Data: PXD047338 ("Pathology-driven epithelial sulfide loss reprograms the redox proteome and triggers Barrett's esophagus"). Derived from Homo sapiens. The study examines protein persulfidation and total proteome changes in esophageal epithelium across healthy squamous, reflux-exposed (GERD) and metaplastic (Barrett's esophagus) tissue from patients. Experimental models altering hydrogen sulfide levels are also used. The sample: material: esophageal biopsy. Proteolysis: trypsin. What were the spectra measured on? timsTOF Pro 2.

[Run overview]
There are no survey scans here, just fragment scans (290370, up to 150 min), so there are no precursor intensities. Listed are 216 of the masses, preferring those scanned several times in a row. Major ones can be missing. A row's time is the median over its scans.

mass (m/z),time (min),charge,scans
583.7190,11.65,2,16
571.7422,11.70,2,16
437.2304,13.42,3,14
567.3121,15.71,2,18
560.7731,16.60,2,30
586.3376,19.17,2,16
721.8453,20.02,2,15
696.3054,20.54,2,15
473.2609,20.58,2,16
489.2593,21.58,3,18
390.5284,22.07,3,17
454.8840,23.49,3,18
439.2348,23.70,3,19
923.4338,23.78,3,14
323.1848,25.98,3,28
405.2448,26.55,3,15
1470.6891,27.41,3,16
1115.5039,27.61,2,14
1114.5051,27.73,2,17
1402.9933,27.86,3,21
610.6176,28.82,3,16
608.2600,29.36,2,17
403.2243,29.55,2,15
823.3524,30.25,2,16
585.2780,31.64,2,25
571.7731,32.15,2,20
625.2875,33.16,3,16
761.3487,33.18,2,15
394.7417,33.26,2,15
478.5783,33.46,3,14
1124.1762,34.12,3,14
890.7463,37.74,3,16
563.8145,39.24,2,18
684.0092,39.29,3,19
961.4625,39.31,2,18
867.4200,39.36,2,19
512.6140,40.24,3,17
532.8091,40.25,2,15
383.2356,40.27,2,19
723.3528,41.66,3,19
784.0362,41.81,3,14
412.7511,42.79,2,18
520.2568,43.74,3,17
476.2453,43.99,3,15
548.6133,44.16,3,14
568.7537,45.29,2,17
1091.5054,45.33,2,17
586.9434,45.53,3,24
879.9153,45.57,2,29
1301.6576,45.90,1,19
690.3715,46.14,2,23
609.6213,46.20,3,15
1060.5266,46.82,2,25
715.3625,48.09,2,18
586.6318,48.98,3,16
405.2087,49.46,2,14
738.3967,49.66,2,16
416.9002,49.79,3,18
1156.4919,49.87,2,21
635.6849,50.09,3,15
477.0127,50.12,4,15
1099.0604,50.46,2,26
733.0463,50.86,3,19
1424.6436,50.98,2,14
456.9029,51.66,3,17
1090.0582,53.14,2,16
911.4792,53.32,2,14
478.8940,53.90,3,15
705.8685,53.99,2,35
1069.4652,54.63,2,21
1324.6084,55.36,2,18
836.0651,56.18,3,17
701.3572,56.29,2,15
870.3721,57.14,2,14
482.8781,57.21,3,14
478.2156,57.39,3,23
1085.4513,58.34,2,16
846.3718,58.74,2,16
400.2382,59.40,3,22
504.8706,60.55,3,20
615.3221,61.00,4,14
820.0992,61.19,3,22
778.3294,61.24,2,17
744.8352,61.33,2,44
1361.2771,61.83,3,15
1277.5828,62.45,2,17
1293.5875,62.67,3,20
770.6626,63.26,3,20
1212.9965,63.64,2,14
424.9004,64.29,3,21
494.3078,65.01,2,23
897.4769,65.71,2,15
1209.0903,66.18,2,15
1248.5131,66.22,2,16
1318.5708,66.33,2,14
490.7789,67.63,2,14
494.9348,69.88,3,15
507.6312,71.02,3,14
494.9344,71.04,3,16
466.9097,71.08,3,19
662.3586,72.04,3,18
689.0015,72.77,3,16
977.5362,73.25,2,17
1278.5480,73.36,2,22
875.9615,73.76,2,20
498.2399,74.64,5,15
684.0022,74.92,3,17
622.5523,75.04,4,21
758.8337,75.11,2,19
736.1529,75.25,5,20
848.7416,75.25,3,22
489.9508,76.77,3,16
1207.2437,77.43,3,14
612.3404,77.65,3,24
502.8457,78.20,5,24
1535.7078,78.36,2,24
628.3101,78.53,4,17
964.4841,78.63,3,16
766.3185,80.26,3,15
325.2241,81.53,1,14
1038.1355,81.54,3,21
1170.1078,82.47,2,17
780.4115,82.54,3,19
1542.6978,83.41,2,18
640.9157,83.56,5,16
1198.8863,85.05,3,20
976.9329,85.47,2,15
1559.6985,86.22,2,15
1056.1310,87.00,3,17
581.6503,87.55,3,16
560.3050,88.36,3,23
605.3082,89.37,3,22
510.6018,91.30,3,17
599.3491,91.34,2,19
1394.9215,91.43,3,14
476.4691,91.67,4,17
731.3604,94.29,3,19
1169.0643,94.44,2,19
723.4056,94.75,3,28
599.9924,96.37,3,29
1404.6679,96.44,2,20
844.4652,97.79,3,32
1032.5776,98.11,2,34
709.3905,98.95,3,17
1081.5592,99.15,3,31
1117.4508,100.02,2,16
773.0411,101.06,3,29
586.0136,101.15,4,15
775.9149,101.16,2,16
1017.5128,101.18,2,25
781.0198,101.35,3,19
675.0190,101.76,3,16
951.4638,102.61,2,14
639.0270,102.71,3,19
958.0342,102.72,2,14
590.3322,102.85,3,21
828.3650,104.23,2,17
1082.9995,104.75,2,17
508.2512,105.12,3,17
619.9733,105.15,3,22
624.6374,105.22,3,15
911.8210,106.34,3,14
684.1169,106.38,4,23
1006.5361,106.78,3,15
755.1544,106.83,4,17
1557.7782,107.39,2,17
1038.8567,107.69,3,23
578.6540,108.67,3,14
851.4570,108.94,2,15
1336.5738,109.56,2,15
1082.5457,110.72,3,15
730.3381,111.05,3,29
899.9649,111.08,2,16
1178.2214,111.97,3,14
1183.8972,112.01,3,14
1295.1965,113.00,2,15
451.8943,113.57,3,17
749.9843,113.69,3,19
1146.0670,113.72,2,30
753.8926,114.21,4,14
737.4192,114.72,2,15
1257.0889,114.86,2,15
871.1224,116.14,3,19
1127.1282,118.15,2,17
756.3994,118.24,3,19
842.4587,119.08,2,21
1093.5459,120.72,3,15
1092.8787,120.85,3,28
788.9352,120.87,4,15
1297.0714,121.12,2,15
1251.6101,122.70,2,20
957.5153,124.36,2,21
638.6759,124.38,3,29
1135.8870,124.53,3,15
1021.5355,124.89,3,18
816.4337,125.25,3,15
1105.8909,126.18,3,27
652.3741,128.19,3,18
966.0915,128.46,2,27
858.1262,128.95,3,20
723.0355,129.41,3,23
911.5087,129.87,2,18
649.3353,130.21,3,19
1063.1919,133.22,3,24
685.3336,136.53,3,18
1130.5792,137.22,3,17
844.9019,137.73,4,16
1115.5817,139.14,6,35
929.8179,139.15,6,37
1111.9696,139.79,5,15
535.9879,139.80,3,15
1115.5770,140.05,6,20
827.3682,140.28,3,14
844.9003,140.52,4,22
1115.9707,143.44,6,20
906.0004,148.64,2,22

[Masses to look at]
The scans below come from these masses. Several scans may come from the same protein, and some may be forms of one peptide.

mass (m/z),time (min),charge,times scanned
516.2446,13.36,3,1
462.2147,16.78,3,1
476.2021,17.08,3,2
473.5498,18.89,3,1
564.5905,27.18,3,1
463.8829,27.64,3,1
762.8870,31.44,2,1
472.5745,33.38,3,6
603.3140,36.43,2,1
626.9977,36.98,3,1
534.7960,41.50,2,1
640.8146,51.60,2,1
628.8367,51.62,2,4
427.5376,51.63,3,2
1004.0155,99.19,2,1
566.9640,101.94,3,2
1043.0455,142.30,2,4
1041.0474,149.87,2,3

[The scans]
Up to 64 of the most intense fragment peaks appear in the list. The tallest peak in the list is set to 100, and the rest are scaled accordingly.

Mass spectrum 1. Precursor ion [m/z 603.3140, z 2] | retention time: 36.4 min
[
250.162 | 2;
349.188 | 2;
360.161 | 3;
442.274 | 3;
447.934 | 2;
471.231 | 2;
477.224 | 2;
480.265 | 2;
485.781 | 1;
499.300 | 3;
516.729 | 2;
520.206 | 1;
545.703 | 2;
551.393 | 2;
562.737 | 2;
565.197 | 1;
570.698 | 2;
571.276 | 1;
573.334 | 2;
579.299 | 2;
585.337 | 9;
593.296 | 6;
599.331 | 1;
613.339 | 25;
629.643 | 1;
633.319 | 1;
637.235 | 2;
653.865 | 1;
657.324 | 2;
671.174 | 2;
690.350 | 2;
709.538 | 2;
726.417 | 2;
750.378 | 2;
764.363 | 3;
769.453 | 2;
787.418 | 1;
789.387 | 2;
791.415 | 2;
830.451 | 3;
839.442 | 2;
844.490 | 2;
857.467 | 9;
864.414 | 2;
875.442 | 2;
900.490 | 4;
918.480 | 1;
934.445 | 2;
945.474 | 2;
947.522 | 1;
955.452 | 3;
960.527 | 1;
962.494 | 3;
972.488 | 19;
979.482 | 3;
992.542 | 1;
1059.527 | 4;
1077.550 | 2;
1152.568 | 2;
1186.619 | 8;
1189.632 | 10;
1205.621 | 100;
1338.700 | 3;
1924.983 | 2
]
Fragment matches: 442.274 = b4+, 499.300 = b5+, 593.296 = y5+, 613.339 = b6+, 764.363 = y7+, 839.442 = b8-H2O+, 857.467 = b8+, 945.474 = y9-NH3+, 955.452 = b9-NH3+, 962.494 = y9+, 972.488 = b9+, 1059.527 = b10+
Sequence: SRVVGNPFDSK (99%)
Protein: Aldehyde dehydrogenase, mitochondrial (ALDH2, P05091)

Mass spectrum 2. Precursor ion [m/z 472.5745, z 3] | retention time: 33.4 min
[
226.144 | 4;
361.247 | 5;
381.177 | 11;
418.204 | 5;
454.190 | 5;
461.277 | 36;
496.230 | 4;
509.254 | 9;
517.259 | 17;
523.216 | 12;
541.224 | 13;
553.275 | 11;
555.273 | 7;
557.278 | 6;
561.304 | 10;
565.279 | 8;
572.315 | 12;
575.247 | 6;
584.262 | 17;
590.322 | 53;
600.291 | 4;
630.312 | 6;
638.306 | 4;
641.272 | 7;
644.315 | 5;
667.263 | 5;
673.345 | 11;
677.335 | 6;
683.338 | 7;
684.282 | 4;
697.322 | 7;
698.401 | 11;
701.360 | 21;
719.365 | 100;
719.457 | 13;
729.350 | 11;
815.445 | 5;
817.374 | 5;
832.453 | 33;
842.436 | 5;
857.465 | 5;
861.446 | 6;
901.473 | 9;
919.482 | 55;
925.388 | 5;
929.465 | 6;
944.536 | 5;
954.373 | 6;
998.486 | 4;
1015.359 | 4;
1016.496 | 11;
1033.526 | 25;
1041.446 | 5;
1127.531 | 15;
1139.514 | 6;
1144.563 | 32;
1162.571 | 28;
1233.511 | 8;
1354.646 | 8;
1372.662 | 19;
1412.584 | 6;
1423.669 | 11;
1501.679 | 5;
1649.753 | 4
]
Fragment matches: 555.273 = b6+, 572.315 = y6-H2O+, 590.322 = y6+, 701.360 = y7-H2O+, 719.365 = y7+, 861.446 = y9+
Sequence: AEPASVAAESLAGSR (60%)
Protein: Exosome complex component RRP40 (EXOSC3, Q9NQT5), if the peptide is right

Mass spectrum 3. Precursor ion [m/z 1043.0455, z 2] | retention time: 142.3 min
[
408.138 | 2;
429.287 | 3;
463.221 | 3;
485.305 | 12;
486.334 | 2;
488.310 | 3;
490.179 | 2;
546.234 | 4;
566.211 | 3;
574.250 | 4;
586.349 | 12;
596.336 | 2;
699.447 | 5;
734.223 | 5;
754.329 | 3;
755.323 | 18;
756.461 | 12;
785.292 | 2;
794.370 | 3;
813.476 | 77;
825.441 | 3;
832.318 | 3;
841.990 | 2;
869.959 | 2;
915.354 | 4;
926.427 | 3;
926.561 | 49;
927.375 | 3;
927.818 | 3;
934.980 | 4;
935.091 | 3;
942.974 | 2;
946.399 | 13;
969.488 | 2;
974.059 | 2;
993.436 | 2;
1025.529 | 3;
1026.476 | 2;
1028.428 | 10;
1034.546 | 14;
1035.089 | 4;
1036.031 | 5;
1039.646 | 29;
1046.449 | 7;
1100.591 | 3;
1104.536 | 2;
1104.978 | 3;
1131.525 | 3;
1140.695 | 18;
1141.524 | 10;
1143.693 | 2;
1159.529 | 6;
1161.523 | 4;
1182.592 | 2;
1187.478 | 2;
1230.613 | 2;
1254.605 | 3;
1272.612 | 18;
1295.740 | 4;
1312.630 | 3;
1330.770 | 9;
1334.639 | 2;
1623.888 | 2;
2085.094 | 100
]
Fragment matches: 408.138 = internal DEY, 463.221 = b4+, 485.305 = y5+, 574.250 = b5-H2O+, 586.349 = y6+, 699.447 = y7+, 755.323 = b6+, 756.461 = y8+, 813.476 = y9+, 926.561 = y10+, 927.375 = b7-H2O+, 942.974 = y17++, 1028.428 = b8-H2O+, 1034.546 = precursor-NH3++, 1039.646 = y11+, 1046.449 = b8+, 1140.695 = y12+, 1141.524 = b9-H2O+, 1159.529 = b9+, 1254.605 = b10-H2O+, 1272.612 = b10+, 1330.770 = y13+, 2085.094 = precursor+
Sequence: ISFDEYW[Trp->Kynurenin]TLIGGITGPIAK (90%)
Protein: Protein S100-A16 (S100A16, Q96FQ6)

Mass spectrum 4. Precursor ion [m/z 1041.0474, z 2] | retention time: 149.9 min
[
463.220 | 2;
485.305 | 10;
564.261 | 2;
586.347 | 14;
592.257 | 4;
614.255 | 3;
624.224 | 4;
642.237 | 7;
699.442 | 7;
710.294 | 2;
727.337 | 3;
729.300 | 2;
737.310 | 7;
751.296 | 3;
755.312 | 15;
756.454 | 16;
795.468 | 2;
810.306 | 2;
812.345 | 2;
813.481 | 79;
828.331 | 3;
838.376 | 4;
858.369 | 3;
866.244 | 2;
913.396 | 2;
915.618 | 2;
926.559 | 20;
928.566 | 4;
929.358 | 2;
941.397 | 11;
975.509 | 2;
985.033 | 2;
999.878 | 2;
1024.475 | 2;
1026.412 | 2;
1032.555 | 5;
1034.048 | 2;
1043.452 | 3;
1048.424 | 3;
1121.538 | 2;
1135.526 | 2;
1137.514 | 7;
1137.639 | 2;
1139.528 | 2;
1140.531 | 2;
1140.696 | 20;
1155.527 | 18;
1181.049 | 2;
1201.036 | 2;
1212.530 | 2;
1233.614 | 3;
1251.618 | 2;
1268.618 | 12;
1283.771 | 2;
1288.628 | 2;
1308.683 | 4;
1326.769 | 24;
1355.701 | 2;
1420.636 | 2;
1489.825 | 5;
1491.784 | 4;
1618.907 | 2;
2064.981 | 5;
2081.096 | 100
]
Against scan 3, the neutral mass is about 4.00 Da lighter. The peaks in common include that scan's b6+, y5+, y6+, y7+, y8+, y9+, y10+ and y12+. Moved by the same mass: scan 3's b9+ to 1155.527, b10+ to 1268.618, y13+ to 1326.769.
Fragment matches: 463.220 = b4+, 485.305 = y5+, 564.261 = a5+, 586.347 = y6+, 592.257 = b5+, 699.442 = y7+, 737.310 = b6-H2O+, 755.312 = b6+, 756.454 = y8+, 795.468 = y9-H2O+, 813.481 = y9+, 926.559 = y10+, 941.397 = b7+, 975.509 = y18-H2O++, 1032.555 = precursor-NH3++, 1137.514 = b9-H2O+, 1140.696 = y12+, 1155.527 = b9+, 1268.618 = b10+, 1326.769 = y13+, 1489.825 = y14+, 1618.907 = y15+
Sequence: ISFDEYWTLIGGITGPIAK (99%)
Protein: Protein S100-A16 (S100A16, Q96FQ6)

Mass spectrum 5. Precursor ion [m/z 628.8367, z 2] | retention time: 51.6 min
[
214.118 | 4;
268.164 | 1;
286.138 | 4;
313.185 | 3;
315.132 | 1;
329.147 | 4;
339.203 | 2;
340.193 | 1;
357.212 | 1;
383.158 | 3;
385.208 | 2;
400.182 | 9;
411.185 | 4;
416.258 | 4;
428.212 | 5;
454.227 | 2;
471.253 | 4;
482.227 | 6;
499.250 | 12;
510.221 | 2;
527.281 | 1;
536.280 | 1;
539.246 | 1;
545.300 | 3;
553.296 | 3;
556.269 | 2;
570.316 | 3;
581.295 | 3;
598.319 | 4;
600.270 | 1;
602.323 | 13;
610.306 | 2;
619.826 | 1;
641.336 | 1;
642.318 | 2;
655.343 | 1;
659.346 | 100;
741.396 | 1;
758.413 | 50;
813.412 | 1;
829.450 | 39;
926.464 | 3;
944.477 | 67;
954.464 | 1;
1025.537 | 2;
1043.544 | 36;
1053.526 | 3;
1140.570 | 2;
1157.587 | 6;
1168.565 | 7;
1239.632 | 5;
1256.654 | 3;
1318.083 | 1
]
Fragment matches: 214.118 = b2+, 286.138 = internal VDA, 313.185 = b3+, 329.147 = internal NVD, 385.208 = internal VDAV, 400.182 = internal NVDA, 411.185 = b4-NH3+, 416.258 = y4+, 428.212 = b4+, 471.253 = a5+, 482.227 = b5-NH3+, 499.250 = b5+, 545.300 = y5+, 581.295 = b6-NH3+, 598.319 = b6+, 602.323 = y6+, 619.826 = precursor-H2O++, 641.336 = y7-H2O+, 642.318 = y7-NH3+, 655.343 = b7+, 659.346 = y7+, 758.413 = y8+, 829.450 = y9+, 926.464 = y10-H2O+, 944.477 = y10+, 1043.544 = y11+, 1140.570 = y12-NH3+, 1157.587 = y12+, 1256.654 = precursor+
Sequence: VNVDAVGGEALGR (99%)
Protein: Hemoglobin subunit delta (HBD, P02042) (or a close relative)

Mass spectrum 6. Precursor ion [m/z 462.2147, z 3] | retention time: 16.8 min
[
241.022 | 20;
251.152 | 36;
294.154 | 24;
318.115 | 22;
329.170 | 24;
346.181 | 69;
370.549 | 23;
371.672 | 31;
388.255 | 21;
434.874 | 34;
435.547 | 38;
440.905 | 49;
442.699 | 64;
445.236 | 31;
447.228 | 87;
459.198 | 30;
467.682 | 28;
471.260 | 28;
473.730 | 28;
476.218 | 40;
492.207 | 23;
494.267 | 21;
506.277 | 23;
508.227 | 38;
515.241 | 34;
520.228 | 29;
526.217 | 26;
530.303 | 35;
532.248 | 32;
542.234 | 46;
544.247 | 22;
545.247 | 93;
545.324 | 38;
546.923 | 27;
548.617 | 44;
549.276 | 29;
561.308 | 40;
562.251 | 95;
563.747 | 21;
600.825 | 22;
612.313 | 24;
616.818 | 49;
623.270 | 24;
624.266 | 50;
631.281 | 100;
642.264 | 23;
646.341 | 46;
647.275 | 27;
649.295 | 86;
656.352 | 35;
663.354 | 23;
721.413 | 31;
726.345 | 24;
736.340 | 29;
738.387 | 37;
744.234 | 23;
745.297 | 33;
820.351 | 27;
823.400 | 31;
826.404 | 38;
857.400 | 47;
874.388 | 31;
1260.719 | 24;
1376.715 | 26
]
Fragment matches: 346.181 = y3+, 447.228 = y4+, 459.198 = b4-NH3+, 476.218 = b4+, 520.228 = b9++, 544.247 = y5-H2O+, 562.251 = y5+, 623.270 = b5+, 631.281 = y6-H2O+, 649.295 = y6+, 736.340 = b6+
Sequence: [Glu->pyro-Glu]-ELNHM[Oxidation]LSDTGNR (55%)
Protein: Protein S100-A16 (S100A16, Q96FQ6), if the peptide is right

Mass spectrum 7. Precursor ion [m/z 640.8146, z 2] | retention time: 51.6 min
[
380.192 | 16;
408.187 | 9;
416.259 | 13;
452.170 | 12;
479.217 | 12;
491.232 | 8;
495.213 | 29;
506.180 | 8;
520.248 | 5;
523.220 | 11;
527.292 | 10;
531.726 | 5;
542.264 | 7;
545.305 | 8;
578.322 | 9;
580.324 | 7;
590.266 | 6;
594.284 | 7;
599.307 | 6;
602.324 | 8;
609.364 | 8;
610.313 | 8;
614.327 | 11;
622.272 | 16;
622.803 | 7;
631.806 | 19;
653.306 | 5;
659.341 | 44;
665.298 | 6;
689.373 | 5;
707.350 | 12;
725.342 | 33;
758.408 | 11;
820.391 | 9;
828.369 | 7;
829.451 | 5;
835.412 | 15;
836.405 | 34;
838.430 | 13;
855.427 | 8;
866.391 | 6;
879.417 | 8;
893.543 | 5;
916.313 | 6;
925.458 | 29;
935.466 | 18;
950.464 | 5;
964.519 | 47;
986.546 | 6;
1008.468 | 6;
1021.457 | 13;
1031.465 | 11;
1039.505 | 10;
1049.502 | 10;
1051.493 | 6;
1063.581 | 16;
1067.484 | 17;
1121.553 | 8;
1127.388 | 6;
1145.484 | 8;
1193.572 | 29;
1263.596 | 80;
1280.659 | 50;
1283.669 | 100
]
Against scan 5, the neutral mass is about 23.96 Da heavier. The peaks in common include that scan's y4+, y5+, y6+, y7+, y8+ and y9+. Shifted by that mass: scan 5's b4+ to 452.170, b6+ to 622.272.
Fragment matches: 416.259 = y4+, 452.170 = b4+, 506.180 = b5-NH3+, 527.292 = y5-H2O+, 545.305 = y5+, 594.284 = a6+, 602.324 = y6+, 622.272 = b6+, 631.806 = precursor-H2O++, 659.341 = y7+, 758.408 = y8+, 829.451 = y9+, 1031.465 = b11-H2O+, 1049.502 = b11+
Sequence: VNVDAVGGEALGR, carrying an aluminium ion in place of three protons (+23.958 Da) at an undetermined site (90%)
Protein: Hemoglobin subunit delta (HBD, P02042) (or a close relative)

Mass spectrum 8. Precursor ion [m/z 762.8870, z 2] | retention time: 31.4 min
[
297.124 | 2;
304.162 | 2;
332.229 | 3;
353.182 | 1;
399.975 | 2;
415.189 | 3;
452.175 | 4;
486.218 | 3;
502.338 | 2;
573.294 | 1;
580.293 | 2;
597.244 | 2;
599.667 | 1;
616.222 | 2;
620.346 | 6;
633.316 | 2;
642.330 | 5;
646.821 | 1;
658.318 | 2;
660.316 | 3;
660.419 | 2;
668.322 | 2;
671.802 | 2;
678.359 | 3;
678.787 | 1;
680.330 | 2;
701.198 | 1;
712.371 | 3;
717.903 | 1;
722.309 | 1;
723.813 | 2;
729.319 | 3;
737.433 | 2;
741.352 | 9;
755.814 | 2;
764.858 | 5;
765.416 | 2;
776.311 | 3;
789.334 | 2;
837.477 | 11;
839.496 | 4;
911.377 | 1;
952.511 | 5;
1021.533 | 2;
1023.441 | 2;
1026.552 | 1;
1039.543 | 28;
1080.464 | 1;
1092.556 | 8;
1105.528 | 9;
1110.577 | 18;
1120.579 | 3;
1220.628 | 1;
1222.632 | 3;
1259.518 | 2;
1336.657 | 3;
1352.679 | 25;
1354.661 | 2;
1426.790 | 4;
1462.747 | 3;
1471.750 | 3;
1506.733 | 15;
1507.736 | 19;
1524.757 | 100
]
Fragment matches: 332.229 = y3+, 415.189 = b4+, 502.338 = y5+, 668.322 = y13-NH3++, 712.371 = y14++, 789.334 = b8+, 837.477 = y8+, 952.511 = y9+, 1021.533 = y10-H2O+, 1023.441 = b10+, 1039.543 = y10+, 1080.464 = b11+, 1092.556 = y11-H2O+, 1110.577 = y11+, 1220.628 = y12-H2O+, 1352.679 = y13+, 1524.757 = precursor+
Sequence: TANQASDTFSGIGKK (99%)
Protein: Adipogenesis regulatory factor (ADIRF, Q15847)

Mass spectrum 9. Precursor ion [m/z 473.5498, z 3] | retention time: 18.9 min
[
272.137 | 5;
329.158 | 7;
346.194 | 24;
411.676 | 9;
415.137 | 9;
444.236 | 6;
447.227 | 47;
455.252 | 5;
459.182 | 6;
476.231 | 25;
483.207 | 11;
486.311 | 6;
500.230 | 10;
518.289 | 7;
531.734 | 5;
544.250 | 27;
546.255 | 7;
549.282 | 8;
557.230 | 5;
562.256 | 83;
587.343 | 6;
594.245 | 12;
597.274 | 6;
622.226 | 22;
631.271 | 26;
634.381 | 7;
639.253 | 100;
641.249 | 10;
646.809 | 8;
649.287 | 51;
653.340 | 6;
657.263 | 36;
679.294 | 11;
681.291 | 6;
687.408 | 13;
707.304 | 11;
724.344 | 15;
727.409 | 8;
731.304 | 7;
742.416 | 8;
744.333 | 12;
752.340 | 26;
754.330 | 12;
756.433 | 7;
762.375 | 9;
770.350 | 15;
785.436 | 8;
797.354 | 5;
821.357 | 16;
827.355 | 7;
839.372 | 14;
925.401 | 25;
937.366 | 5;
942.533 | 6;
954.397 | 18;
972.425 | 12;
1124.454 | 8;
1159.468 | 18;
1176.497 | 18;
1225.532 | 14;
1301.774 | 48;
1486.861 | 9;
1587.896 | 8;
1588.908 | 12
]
Fragment matches: 272.137 = y2-NH3+, 329.158 = y3-NH3+, 415.137 = internal NHM[Dioxidation], 447.227 = y4+, 476.231 = b4-H2O+, 531.734 = y9++, 544.250 = y5-H2O+, 557.230 = b10-NH3++, 562.256 = y5+, 631.271 = y6-H2O+, 639.253 = b5-H2O+, 649.287 = y6+, 657.263 = b5+, 752.340 = b6-H2O+, 762.375 = y7+, 770.350 = b6+, 839.372 = b7-H2O+, 925.401 = y8+, 954.397 = b8-H2O+, 1159.468 = y10-NH3+, 1176.497 = y10+
Sequence: ELNHM[Dioxidation]LSDTGNR (90%)
Protein: Protein S100-A16 (S100A16, Q96FQ6)

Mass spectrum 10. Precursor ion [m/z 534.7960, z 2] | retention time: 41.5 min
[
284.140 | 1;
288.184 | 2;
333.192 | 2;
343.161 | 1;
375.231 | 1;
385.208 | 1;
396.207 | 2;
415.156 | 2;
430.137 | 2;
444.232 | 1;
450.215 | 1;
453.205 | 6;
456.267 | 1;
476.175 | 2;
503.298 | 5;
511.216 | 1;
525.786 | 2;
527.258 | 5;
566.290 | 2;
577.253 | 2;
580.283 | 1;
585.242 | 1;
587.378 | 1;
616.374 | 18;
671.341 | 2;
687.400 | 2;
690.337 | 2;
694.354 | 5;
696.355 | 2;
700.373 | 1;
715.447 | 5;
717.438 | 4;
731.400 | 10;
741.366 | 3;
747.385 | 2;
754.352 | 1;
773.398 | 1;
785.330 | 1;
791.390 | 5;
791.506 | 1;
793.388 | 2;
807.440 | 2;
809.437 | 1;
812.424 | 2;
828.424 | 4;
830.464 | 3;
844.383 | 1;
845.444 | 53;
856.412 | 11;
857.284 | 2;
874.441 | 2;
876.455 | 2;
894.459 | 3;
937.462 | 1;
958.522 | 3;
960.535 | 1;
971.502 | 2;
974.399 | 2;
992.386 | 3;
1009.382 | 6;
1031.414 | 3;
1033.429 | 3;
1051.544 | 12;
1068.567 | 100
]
Fragment matches: none made
Sequence: none found

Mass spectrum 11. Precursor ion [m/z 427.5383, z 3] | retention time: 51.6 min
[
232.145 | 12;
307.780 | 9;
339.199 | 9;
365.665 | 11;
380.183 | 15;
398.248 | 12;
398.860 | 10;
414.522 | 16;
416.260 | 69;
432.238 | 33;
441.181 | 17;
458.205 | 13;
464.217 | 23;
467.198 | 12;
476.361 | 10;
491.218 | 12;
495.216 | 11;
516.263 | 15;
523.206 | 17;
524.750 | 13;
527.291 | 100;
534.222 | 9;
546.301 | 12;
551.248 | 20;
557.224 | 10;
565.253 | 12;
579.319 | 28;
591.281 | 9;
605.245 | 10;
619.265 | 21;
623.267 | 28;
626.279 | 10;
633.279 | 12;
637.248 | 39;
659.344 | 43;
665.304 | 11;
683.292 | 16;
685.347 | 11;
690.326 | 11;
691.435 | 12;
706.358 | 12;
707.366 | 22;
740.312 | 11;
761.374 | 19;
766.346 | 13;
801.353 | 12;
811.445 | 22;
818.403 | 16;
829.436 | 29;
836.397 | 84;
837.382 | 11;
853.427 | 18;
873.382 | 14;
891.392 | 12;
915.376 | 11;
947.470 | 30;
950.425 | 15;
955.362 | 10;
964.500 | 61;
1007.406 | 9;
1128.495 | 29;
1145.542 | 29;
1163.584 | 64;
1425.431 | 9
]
Fragment matches: 232.145 = y2+, 398.248 = y4-H2O+, 416.260 = y4+, 551.248 = y5-H2O+, 591.281 = y12++, 626.279 = y6+, 665.304 = y7-H2O+, 683.292 = y7+, 836.397 = y9-NH3+, 853.427 = y9+, 950.425 = y10-H2O+
Sequence: VNVDAVGGEALGR with an aluminium ion in place of three protons (+23.958 Da); the site is not settled (90%)
Protein: Hemoglobin subunit delta (HBD, P02042) (or a close relative)

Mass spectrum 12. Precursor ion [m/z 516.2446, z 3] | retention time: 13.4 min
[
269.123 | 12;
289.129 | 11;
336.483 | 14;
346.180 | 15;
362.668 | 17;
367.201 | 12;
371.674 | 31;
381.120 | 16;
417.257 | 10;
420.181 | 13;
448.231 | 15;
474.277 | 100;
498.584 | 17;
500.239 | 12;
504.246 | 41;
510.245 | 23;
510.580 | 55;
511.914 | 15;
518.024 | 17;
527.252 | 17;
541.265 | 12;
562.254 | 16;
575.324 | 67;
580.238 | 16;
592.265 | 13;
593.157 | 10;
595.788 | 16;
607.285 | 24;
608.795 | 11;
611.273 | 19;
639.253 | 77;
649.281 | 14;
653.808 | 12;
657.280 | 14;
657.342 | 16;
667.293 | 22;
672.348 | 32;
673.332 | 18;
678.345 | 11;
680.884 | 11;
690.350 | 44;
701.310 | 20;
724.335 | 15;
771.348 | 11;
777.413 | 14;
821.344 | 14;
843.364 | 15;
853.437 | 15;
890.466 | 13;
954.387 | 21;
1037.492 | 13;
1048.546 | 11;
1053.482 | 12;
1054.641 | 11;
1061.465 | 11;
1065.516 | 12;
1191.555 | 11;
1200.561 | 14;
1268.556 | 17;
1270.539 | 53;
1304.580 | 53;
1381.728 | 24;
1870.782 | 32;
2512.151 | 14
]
Against scan 9, this peptide measures about 128.08 Da heavier. Shifted by that mass: scan 9's y4+ to 575.324 (y5+ here), y5+ to 690.350 (y6+ here), y7+ to 890.466 (y8+ here).
Fragment matches: 417.257 = y3+, 474.277 = y4+, 510.245 = precursor-H2O+++, 527.252 = y9++, 575.324 = y5+, 639.253 = b5-H2O+, 690.350 = y6+, 890.466 = y8+, 954.387 = b8-H2O+
Sequence: ELNHM[Dioxidation]LSDTGNRK (90%)
Protein: Protein S100-A16 (S100A16, Q96FQ6)

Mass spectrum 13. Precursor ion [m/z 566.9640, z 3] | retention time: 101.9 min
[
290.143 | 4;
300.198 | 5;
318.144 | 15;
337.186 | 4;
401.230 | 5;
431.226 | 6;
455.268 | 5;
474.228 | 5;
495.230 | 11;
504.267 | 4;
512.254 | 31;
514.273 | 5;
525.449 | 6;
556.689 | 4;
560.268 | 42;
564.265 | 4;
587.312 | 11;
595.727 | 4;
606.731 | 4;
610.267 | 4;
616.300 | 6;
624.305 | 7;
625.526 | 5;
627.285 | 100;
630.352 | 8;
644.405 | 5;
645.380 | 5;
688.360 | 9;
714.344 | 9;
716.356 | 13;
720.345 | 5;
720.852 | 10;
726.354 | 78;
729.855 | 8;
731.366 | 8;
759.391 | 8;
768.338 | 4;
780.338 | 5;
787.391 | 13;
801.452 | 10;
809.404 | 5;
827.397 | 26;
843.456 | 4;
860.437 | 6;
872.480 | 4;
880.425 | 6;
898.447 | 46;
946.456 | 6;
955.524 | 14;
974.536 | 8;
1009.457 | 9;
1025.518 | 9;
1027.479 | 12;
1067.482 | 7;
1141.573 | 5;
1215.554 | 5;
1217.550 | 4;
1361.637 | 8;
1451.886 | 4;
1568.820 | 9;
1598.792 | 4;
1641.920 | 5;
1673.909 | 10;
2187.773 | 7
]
Fragment matches: 318.144 = internal PGY, 401.230 = b7++, 431.226 = internal PGYL, 495.230 = y3-NH3+, 512.254 = y3+, 560.268 = internal PGYLE, 610.267 = y4-NH3+, 627.285 = y4+, 720.345 = y12-H2O++, 720.852 = y12-NH3++, 726.354 = y5+, 801.452 = b7+, 809.404 = y6-H2O+, 827.397 = y6+, 872.480 = b8+, 880.425 = y7-H2O+, 898.447 = y7+, 955.524 = b9-H2O+, 1009.457 = y8-H2O+, 1027.479 = y8+
Sequence: LKPGYLEATVDW[Trp->Kynurenin]FR (40%)
Protein: Inorganic pyrophosphatase (PPA1, Q15181), if the peptide is right

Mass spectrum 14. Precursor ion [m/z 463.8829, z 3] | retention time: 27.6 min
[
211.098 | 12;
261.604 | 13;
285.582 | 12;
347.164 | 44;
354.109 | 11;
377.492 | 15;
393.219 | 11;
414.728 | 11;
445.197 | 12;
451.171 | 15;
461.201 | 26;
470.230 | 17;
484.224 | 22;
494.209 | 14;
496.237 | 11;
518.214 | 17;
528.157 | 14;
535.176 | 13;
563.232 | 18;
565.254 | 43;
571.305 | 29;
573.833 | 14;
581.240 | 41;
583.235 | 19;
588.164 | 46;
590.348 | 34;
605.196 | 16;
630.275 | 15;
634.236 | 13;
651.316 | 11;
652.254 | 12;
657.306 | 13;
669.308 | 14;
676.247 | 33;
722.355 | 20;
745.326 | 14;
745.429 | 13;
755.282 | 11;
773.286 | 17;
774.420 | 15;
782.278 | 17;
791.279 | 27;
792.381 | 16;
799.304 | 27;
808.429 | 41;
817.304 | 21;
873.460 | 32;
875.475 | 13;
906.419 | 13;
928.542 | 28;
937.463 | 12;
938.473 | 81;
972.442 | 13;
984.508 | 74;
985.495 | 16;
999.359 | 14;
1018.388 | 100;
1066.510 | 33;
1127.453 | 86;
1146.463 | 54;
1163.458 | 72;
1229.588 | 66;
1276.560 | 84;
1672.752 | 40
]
Fragment matches: 347.164 = y3+, 484.224 = y4+, 518.214 = y9++, 581.240 = y5-NH3+, 630.275 = y11-NH3++, 669.308 = y6+, 791.279 = y7-NH3+, 792.381 = b7+, 906.419 = b8+, 1018.388 = y9-NH3+, 1146.463 = y10-NH3+, 1163.458 = y10+, 1276.560 = y11+
Sequence: LIQNLDANHDGR with an aluminium ion in place of three protons (+23.958 Da); the site is not settled (90%)
Protein: Protein S100-A16 (S100A16, Q96FQ6)

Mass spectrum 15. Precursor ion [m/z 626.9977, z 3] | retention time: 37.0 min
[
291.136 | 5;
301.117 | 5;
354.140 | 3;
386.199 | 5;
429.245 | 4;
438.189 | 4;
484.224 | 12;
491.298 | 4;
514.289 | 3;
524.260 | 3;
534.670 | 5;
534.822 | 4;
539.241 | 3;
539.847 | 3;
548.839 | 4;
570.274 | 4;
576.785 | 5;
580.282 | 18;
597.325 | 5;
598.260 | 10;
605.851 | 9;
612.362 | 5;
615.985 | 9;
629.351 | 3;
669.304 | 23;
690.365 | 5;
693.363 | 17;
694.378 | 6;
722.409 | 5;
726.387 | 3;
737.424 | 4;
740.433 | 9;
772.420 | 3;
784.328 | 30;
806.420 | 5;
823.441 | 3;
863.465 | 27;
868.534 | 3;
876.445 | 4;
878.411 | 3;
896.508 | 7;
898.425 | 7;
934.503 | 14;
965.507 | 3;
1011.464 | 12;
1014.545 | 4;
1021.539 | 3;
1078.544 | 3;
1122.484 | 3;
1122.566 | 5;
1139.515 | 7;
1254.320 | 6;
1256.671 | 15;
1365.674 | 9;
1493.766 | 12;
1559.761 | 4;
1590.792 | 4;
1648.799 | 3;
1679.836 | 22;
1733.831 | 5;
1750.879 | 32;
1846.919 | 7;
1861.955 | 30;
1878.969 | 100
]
Fragment matches: 386.199 = b4+, 484.224 = y4+, 514.289 = b5+, 570.274 = y10++, 597.325 = b11-NH3++, 598.260 = y5+, 605.851 = b11++, 669.304 = y6+, 784.328 = y7+, 868.534 = b8+, 1011.464 = y9+, 1122.484 = y10-NH3+, 1139.515 = y10+, 1365.674 = y12+, 1493.766 = y13+, 1590.792 = y14-H2O+, 1679.836 = y15+, 1733.831 = y16-NH3+, 1750.879 = y16+, 1878.969 = precursor+
Sequence: KAADKLIQNLDANHDGR (99%)
Protein: Protein S100-A16 (S100A16, Q96FQ6)

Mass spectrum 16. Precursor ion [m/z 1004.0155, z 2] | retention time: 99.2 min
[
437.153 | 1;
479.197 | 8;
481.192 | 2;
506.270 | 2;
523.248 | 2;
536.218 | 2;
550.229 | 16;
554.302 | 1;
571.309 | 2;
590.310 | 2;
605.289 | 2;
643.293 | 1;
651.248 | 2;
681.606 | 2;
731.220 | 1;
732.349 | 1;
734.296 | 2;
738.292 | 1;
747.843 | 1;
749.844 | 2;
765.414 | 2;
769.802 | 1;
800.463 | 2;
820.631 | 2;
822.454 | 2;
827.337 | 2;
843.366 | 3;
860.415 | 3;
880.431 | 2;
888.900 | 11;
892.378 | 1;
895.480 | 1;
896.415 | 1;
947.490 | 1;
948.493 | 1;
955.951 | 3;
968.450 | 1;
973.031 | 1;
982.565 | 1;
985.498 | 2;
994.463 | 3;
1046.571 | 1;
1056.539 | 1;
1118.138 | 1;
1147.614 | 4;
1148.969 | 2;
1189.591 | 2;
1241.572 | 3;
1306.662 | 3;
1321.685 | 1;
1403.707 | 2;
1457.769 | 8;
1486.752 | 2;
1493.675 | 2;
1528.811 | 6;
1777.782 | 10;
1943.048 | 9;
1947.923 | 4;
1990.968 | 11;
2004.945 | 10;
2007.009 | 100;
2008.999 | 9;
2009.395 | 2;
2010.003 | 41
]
Fragment matches: 479.197 = b4+, 550.229 = b5+, 800.463 = y8+, 843.366 = b8-NH3+, 860.415 = b8+, 947.490 = y9+, 948.493 = y9+ 13C, 982.565 = y10-CH4SO+, 1046.571 = y10+, 1147.614 = y11+, 1457.769 = y14+, 1528.811 = y15+, 2007.009 = precursor+
Sequence: M[Dioxidation]MAIAPNVTVM[Oxidation]VGELVGAR (25%); else MM[Dioxidation]AIAPNVTVM[Oxidation]VGELVGAR (15%)
Protein: Nucleolar protein 58 (NOP58, Q9Y2X3), if the peptide is right

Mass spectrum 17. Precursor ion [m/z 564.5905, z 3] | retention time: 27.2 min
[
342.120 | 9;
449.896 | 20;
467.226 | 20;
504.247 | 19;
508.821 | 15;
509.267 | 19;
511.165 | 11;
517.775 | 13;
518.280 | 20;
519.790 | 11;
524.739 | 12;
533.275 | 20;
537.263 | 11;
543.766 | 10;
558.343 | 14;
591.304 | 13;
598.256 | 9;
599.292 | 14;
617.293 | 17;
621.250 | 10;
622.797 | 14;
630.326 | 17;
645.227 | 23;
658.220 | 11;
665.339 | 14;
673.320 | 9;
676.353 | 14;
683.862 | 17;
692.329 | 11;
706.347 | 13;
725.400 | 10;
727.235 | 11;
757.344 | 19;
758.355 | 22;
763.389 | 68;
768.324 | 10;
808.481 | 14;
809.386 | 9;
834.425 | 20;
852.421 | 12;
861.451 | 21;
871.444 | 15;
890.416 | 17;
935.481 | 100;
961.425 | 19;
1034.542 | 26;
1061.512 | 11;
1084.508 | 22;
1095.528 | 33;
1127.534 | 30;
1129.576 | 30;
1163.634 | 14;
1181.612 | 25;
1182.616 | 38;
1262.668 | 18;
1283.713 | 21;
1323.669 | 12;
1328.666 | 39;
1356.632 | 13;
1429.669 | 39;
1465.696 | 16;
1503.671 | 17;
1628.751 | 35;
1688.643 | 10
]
Fragment matches: 509.267 = y10-NH3++, 517.775 = y10++, 591.304 = y11++, 621.250 = b11-H2O++, 658.220 = b5+, 676.353 = y6+, 706.347 = y13-H2O++, 763.389 = y7+, 834.425 = y8+, 935.481 = y9+, 1034.542 = y10+, 1181.612 = y11+, 1328.666 = y12+, 1429.669 = y13+
Sequence: DM[Oxidation]TM[Oxidation]FVTASKDNTAK (99%)
Protein: Eukaryotic translation initiation factor 3 subunit I (EIF3I, Q13347)

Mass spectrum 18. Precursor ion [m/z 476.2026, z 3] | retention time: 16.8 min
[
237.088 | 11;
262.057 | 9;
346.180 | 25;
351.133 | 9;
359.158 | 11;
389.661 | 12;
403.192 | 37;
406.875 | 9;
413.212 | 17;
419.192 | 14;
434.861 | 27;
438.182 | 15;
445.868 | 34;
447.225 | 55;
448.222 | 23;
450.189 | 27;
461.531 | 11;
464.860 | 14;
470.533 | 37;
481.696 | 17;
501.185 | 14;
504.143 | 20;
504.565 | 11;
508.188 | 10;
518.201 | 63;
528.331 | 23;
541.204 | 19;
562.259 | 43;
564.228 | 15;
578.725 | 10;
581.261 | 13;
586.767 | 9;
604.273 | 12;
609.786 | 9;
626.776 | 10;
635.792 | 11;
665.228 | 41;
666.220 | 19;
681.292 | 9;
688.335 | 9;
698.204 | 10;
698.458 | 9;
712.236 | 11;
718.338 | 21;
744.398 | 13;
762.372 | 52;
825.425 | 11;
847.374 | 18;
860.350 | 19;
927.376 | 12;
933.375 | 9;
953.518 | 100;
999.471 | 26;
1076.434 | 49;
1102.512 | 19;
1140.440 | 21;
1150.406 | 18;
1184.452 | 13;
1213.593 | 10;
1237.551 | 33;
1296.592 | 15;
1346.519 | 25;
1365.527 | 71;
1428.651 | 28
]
Relative to scan 9, the neutral mass is about 7.96 Da heavier. Shared peaks include that scan's y4+, y5+ and y7+. Moved by the same mass: scan 9's b5+ to 665.228.
Fragment matches: 346.180 = y3+, 389.661 = b6++, 447.225 = y4+, 470.533 = precursor-NH3+++, 518.201 = b4+, 541.204 = b9++, 562.259 = y5+, 665.228 = b5+, 762.372 = y7+
Sequence: ELNHM[Oxidation]LSDTGNR, carrying an aluminium ion in place of three protons (+23.958 Da) at an undetermined site (90%)
Protein: Protein S100-A16 (S100A16, Q96FQ6)

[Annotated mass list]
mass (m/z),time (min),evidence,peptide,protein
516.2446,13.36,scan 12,ELNHM[Dioxidation]LSDTGNRK,S100A16
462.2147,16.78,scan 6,[Glu->pyro-Glu]-ELNHM[Oxidation]LSDTGNR (uncertain),"S100A16, if the peptide is right"
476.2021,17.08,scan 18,ELNHM[Oxidation]LSDTGNR + an aluminium ion in place of three protons (+23.958 Da) (site open),S100A16
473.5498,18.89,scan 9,ELNHM[Dioxidation]LSDTGNR,S100A16
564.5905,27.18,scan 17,DM[Oxidation]TM[Oxidation]FVTASKDNTAK,EIF3I
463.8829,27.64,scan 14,LIQNLDANHDGR with an aluminium ion in place of three protons (+23.958 Da) (unlocalised),S100A16
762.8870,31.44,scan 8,TANQASDTFSGIGKK,ADIRF
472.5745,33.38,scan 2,AEPASVAAESLAGSR (uncertain),"EXOSC3, if the peptide is right"
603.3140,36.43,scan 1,SRVVGNPFDSK,ALDH2
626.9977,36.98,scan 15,KAADKLIQNLDANHDGR,S100A16
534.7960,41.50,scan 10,unassigned,-
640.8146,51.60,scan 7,"VNVDAVGGEALGR plus an aluminium ion in place of three protons (+23.958 Da), site not determined",HBD (or a close relative)
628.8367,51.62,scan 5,VNVDAVGGEALGR,HBD (or a close relative)
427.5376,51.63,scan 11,"VNVDAVGGEALGR plus an aluminium ion in place of three protons (+23.958 Da), site not determined",HBD (or a close relative)
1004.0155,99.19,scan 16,M[Dioxidation]MAIAPNVTVM[Oxidation]VGELVGAR (only a guess),"NOP58, if the peptide is right"
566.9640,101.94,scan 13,LKPGYLEATVDW[Trp->Kynurenin]FR (only a guess),"PPA1, if the peptide is right"
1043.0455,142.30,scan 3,ISFDEYW[Trp->Kynurenin]TLIGGITGPIAK,S100A16
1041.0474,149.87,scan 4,ISFDEYWTLIGGITGPIAK,S100A16

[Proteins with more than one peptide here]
- Scans 3, 4, 9, 12, 14, 15 and 18: 5 peptides of Protein S100-A16 (S100A16, Q96FQ6). These scans cover residues 45-92 of its 103 residues. Scan 6 may belong here too.